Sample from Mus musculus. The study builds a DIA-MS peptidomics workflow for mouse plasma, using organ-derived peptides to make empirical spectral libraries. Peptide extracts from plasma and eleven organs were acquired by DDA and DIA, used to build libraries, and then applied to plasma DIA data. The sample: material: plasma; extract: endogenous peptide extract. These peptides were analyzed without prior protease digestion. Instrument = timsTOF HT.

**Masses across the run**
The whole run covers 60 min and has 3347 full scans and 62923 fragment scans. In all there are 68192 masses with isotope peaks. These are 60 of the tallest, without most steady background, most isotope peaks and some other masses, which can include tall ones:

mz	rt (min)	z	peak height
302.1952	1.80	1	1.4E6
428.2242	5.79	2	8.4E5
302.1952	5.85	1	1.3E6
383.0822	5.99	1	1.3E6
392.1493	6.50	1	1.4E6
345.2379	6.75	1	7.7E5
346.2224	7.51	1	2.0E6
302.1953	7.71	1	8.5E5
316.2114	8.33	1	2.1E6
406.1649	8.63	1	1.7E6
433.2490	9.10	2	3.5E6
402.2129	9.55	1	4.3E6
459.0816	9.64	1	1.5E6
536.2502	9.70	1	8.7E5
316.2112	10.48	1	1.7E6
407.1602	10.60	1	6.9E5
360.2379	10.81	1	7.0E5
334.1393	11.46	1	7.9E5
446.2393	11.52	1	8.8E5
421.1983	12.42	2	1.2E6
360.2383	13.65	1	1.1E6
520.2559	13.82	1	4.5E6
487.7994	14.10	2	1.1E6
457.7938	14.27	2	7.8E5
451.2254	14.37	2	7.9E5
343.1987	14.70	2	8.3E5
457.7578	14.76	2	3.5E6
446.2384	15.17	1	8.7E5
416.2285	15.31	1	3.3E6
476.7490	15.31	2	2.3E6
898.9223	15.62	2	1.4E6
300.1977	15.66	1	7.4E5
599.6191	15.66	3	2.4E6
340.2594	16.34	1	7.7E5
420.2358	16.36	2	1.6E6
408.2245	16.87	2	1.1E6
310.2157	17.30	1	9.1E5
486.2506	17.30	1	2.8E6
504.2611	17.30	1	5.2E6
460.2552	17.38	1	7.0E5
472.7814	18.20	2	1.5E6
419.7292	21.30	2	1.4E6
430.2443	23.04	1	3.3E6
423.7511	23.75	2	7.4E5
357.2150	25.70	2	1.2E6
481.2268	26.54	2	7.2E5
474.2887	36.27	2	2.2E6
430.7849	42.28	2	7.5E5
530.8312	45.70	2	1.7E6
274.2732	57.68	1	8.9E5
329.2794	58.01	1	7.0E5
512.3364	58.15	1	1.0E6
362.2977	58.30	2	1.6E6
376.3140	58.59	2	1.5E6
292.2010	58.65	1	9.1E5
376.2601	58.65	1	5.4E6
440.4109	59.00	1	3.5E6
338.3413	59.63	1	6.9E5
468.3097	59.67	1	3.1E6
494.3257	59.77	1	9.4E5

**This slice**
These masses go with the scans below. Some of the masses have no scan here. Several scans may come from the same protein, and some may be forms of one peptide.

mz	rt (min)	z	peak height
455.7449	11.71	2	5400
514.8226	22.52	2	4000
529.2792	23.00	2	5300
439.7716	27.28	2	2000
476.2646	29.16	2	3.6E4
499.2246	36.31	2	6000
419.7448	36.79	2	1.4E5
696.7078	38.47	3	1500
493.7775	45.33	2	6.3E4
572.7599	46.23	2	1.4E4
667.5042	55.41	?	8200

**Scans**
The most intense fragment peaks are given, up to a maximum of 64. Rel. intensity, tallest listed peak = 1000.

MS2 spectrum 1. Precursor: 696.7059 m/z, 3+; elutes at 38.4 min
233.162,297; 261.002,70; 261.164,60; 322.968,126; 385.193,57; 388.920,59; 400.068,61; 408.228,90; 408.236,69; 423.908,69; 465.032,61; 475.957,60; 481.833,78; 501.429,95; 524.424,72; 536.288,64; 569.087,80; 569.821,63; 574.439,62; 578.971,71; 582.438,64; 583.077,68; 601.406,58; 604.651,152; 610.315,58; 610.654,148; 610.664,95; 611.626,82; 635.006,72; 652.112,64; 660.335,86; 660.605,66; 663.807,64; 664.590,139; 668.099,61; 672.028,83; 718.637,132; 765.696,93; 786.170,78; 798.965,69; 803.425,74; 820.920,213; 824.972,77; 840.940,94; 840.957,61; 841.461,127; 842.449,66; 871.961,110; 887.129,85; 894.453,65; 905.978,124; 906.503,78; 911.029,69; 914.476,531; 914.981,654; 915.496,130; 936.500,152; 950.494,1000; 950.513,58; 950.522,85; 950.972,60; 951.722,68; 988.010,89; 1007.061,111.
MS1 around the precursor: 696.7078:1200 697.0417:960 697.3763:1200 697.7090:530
Top candidate: LFFWTRPAPGRLPSDSALG (high)
Labelled peaks:
950.494 → b17(2+)
914.981 → b16(2+)
914.476 → y17(2+)
233.162 → a2
915.496 → y9
905.978 → b16-H2O(2+)
840.940 → y16(2+)
408.228 → b3
988.010 → y18(2+)
261.164 → b2
610.315 → y13-H2O(2+)

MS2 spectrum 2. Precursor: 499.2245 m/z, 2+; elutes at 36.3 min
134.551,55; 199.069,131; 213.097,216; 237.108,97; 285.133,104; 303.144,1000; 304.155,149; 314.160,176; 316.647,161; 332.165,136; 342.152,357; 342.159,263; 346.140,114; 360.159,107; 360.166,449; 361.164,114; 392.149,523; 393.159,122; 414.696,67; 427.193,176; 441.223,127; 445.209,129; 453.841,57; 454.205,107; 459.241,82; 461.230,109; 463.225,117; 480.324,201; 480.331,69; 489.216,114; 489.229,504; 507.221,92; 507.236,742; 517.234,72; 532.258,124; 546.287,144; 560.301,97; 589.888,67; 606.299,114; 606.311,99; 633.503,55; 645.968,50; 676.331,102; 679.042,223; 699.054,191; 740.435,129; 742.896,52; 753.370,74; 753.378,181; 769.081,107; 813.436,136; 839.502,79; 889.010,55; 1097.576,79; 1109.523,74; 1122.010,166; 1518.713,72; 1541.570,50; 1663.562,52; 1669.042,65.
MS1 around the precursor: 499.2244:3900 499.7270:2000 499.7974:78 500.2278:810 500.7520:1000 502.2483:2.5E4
Top candidate: EDFVFGHF (very high)
Labelled peaks:
303.144 → y2
507.236 → y4
392.149 → b3
360.166 → y3
441.223 → VFGH internal
606.299 → y5
285.133 → y2-H2O
753.370 → y6

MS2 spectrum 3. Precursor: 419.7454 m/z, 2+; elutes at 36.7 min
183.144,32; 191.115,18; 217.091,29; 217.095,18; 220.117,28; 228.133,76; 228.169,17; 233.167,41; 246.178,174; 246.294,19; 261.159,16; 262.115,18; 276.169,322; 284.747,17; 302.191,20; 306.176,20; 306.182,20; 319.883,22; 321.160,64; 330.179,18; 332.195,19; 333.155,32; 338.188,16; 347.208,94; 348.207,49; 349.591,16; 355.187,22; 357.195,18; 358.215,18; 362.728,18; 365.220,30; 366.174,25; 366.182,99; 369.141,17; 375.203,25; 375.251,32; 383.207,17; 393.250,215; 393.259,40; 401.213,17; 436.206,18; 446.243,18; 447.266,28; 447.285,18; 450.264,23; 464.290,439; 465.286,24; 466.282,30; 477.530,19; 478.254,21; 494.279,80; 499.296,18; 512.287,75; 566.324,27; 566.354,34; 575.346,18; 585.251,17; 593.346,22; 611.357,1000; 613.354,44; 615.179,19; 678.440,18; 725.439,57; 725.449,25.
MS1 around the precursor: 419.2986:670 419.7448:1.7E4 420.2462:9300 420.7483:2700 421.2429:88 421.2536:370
Top candidate: GGIFAFKV (very high)
Labelled peaks:
611.357 → y5
464.290 → y4
276.169 → FK internal
393.250 → y3
246.178 → y2
366.182 → FAF internal
347.208 → a4
494.279 → FAFK internal
228.133 → b3
233.167 → IF-CO internal
447.266 → y4-NH3
375.203 → b4
306.182 → y5(2+)
332.195 → IFA internal
357.195 → b4-H2O
446.243 → b5
362.728 → y6(2+)
228.169 → y2-H2O
261.159 → IF internal

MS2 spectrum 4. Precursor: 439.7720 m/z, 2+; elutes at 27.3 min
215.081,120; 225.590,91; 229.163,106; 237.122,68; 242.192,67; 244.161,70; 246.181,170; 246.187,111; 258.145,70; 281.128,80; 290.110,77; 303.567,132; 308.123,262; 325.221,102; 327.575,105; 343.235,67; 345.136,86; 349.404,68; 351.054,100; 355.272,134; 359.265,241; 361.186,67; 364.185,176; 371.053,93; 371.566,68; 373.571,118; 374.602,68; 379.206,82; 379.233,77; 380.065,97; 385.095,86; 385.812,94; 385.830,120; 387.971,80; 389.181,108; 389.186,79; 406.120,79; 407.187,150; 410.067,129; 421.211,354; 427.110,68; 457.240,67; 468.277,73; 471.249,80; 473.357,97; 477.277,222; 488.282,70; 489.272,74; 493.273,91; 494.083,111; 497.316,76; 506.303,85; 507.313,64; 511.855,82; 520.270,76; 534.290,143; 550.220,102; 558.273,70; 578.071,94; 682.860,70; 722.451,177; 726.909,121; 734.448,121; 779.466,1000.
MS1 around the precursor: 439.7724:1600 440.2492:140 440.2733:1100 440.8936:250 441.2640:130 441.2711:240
Top candidate: DKYILKV (low); or VGSYILKV (very low)
Labelled peaks (first sequence):
359.265 → y3
246.181 → y2
407.187 → b3
389.181 → b3-H2O
520.270 → b4

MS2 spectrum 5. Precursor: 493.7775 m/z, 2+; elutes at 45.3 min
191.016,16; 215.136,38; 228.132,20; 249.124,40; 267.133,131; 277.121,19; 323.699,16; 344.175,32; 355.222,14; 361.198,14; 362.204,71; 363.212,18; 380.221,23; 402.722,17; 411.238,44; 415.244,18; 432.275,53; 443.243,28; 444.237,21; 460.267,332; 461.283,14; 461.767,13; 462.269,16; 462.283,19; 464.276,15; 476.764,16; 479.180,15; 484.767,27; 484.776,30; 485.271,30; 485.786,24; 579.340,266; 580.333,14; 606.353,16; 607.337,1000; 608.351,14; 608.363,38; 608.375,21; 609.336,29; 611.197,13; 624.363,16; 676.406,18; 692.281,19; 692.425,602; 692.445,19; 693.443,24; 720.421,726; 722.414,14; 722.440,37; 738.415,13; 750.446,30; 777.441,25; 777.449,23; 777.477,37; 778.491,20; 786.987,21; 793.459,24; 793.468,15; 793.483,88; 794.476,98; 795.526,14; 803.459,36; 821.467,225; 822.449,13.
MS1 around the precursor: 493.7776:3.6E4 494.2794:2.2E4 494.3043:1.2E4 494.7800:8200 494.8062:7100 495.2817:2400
Top candidate: RGFVFITF (very high)
Labelled peaks:
607.337 → b5
720.421 → b6
692.425 → a6
460.267 → b4
579.340 → a5
821.467 → b7
267.133 → y2
362.204 → y3-H2O
432.275 → a4
411.238 → b7(2+)
249.124 → y2-H2O
803.459 → b7-H2O
344.175 → b3-NH3
485.271 → precursor-H2O(2+) isotope
443.243 → b4-NH3
484.767 → precursor-H2O(2+)
380.221 → y3
402.722 → b7-NH3(2+)
793.468 → a7
361.198 → b3
608.351 → y5-H2O

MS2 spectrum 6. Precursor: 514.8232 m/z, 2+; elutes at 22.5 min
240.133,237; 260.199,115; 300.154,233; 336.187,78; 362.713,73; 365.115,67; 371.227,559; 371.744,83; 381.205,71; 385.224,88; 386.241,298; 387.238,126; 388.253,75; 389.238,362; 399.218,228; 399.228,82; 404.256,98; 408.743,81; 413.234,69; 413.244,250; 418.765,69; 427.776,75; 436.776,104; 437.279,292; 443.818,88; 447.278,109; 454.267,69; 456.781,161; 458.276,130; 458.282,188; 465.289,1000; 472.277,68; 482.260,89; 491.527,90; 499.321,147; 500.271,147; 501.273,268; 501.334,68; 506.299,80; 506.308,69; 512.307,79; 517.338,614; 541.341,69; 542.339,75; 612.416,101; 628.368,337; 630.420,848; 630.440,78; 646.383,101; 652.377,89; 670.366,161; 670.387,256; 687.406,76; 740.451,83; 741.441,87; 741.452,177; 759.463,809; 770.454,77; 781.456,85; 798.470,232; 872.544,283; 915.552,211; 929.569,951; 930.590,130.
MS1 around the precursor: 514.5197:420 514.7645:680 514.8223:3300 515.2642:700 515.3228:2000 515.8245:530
Top candidate: VGLELKEKL (very high)
Labelled peaks:
465.289 → y8(2+)
929.569 → y8
630.420 → y5
759.463 → y6
517.338 → y4
371.227 → y3-H2O
389.238 → y3
386.241 → KEK internal
872.544 → y7
413.244 → GLEL internal
300.154 → GLE internal
741.452 → y6-H2O
456.781 → y8-NH3(2+)
499.321 → y4-H2O
500.271 → ELKE internal
260.199 → y2
436.776 → y7(2+)
612.416 → y5-H2O
385.224 → b7(2+)
399.228 → b4
512.307 → b5
427.776 → y7-H2O(2+)
506.308 → precursor-NH3(2+)

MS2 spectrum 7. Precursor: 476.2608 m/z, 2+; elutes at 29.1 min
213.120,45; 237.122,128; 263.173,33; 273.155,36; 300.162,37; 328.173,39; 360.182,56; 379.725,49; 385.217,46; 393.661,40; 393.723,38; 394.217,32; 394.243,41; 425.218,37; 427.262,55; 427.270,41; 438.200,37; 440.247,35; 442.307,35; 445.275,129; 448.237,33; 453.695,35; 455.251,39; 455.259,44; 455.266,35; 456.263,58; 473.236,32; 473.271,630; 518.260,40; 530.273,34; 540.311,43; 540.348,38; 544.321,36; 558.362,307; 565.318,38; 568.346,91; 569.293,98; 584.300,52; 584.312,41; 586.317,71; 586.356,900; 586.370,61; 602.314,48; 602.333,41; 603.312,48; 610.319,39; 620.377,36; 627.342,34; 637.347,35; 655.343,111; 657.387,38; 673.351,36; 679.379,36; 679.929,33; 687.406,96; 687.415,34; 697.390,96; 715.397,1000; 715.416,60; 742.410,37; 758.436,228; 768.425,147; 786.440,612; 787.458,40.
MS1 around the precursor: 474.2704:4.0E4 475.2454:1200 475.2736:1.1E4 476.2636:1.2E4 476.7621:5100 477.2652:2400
Top candidate: KGSSLIEAF (very high)
Labelled peaks:
715.397 → b7
586.356 → b6
473.271 → b5
786.440 → b8
558.362 → a6
758.436 → a8
768.425 → b8-H2O
445.275 → a5
237.122 → y2
687.406 → a7
697.390 → b7-H2O
568.346 → b6-H2O
360.182 → b4
455.259 → b5-H2O
393.723 → b8(2+)
679.379 → y6
273.155 → b3

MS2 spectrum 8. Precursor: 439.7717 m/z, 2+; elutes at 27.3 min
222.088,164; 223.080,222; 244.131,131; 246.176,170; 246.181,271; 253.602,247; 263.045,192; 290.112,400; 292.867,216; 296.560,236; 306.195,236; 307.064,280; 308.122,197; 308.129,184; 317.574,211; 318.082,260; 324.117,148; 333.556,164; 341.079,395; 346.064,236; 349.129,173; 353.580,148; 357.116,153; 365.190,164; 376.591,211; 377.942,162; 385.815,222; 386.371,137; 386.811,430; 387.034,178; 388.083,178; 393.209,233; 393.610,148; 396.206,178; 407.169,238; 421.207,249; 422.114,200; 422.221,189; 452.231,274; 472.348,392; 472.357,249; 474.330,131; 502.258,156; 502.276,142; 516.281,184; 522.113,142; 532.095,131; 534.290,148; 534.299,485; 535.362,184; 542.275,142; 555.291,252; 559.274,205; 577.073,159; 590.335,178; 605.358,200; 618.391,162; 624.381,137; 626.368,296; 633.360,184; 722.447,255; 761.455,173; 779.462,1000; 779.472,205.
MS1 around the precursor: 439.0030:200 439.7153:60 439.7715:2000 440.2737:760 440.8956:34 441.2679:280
Top candidate: DKYILKV (low); or VGSYILKV (very low)
Labelled peaks (first sequence):
472.348 → y4
246.181 → y2
633.360 → b5
761.455 → b6
618.391 → y5-NH3
244.131 → b2

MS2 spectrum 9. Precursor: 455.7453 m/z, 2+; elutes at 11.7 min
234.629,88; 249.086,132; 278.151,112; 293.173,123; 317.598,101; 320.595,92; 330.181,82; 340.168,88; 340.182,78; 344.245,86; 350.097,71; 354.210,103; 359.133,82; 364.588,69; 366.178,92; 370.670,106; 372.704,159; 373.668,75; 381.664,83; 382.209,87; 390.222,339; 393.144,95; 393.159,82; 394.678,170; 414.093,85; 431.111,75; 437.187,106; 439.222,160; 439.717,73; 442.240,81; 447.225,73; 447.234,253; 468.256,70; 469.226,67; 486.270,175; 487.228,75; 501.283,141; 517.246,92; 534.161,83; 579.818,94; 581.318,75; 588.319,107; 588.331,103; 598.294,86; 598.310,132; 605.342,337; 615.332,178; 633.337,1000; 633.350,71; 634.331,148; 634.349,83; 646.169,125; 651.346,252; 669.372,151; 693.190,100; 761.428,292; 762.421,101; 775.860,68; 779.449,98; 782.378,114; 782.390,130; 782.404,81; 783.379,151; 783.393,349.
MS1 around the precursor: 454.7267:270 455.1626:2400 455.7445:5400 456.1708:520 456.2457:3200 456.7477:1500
Top candidate: KGVNSFKM (high)
Labelled peaks:
633.337 → b6
605.342 → a6
761.428 → b7
447.234 → precursor-NH3(2+)
615.332 → b6-H2O
486.270 → b5
372.704 → b7-NH3(2+)
782.390 → y7
278.151 → y2
234.629 → b5-H2O(2+)
382.209 → b4-NH3
468.256 → b5-H2O

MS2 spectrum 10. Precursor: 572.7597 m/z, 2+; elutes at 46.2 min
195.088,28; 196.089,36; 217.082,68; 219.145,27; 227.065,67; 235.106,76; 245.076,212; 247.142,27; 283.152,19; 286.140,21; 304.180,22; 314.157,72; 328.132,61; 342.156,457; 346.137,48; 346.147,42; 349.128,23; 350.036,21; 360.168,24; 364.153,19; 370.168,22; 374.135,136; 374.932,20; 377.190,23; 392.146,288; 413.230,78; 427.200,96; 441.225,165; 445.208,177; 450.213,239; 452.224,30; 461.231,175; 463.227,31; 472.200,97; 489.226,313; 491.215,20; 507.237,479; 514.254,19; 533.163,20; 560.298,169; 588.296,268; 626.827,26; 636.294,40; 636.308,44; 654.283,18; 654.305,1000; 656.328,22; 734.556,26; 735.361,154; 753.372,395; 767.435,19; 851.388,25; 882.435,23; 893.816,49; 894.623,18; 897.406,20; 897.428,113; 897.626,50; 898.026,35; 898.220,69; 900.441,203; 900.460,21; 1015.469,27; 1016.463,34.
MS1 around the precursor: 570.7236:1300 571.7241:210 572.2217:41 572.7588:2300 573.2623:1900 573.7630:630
Compared with scan 2, this peptide measures about 147.07 Da heavier. The peaks in common include scan 2's b3. Shifted by that mass: scan 2's y2 to 450.213 (y3 here), y3 to 507.237 (y4 here), y4 to 654.305 (y5 here), y5 to 753.372 (y6 here), y6 to 900.441 (y7 here).
Top candidate: EDFVFGHFF (very high)
Labelled peaks:
654.305 → y5
507.237 → y4
342.156 → FGH internal
753.372 → y6
489.226 → y4-H2O
392.146 → b3
450.213 → y3
245.076 → b2
900.441 → y7
441.225 → VFGH internal
374.135 → b3-H2O
217.082 → a2
227.065 → b2-H2O
195.088 → GH internal
1015.469 → y8
377.190 → y6(2+)
491.215 → b4
364.153 → a3

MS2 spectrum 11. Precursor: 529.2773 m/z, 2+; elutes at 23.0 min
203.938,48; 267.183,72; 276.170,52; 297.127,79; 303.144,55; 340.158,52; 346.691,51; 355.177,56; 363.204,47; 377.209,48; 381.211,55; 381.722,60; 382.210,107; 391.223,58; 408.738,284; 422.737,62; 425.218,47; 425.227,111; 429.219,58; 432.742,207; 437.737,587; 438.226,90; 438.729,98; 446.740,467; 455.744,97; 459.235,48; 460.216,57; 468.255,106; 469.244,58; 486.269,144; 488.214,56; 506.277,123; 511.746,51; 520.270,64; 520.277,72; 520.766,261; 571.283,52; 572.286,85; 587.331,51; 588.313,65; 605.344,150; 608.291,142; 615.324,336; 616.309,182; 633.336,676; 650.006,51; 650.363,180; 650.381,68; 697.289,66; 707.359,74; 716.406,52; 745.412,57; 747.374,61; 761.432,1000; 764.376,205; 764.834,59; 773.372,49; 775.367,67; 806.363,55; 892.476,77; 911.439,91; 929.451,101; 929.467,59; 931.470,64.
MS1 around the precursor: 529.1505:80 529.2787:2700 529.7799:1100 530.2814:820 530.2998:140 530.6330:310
Compared with scan 9, the neutral mass is about 147.06 Da heavier. Recurring here: that scan's b5, b6 and b7. Shifted by that mass: that scan's y2 to 425.218 (y3 here), y7 to 929.451 (y8 here).
Top candidate: KGVNSFKMF (very high)
Labelled peaks:
761.432 → b7
633.336 → b6
437.737 → b8-H2O(2+)
446.740 → b8(2+)
615.324 → b6-H2O
520.766 → precursor-NH3(2+)
616.309 → b6-NH3
605.344 → a6
486.269 → b5
382.210 → b4-NH3
468.255 → b5-H2O
929.451 → y8
438.729 → b8-NH3(2+) isotope
911.439 → y8-H2O
438.226 → b8-NH3(2+)
572.286 → y4
297.127 → y2
892.476 → b8
267.183 → b3-H2O
520.270 → precursor-H2O(2+)
469.244 → b5-NH3
276.170 → FK internal
773.372 → y6
363.204 → SFK internal
425.218 → y3

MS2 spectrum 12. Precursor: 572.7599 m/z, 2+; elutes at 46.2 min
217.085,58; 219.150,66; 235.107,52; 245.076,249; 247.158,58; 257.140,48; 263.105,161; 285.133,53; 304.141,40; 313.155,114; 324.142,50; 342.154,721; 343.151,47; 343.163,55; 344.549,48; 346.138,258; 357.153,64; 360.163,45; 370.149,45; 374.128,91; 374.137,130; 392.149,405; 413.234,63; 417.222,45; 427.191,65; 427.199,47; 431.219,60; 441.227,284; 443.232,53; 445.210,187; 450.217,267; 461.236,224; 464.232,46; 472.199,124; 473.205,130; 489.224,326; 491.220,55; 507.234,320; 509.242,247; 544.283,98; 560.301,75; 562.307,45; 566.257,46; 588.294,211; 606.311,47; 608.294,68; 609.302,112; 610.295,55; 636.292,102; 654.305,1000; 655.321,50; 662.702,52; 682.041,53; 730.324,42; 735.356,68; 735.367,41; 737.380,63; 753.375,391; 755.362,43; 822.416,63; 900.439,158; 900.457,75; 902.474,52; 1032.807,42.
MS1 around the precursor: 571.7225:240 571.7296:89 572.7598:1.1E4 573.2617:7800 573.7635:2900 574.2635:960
Same precursor as scan 10 and at about the same time. The peaks in common include that scan's b2, b3, b4, y3, y4, y5, y6 and y7.
Top candidate: EDFVFGHFF (very high)
Labelled peaks:
654.305 → y5
342.154 → FGH internal
392.149 → b3
753.375 → y6
489.224 → y4-H2O
507.234 → y4
441.227 → VFGH internal
450.217 → y3
245.076 → b2
509.242 → DFVF internal
900.439 → y7
374.137 → b3-H2O
473.205 → b4-H2O
313.155 → y2
217.085 → a2
491.220 → b4

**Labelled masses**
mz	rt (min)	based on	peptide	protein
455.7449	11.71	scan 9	KGVNSFKM	Dpys
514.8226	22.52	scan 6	VGLELKEKL	Eppk1
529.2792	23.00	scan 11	KGVNSFKMF	Dpys
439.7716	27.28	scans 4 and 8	DKYILKV (only a guess)	-
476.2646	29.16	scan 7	KGSSLIEAF	Dpys
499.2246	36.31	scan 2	EDFVFGHF	Pbxip1
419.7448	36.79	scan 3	GGIFAFKV	Scp2
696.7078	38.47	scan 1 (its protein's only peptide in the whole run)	LFFWTRPAPGRLPSDSALG	Mgat1 (rests on one peptide)
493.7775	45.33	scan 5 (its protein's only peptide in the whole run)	RGFVFITF	Hnrnpab (rests on one peptide)
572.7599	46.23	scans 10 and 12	EDFVFGHFF	Pbxip1
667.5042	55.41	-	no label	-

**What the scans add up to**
- Scans 2, 10 and 12: 2 peptides of Pre-B-cell leukemia transcription factor-interacting protein 1 (Pbxip1, Q3TVI8). These scans cover residues 681-689 of its 727 residues.
- Scans 7, 9 and 11: 3 peptides of Dihydropyrimidinase (Dpys, Q9EQF5). These scans cover residues 106-114 and 153-161 of its 519 residues.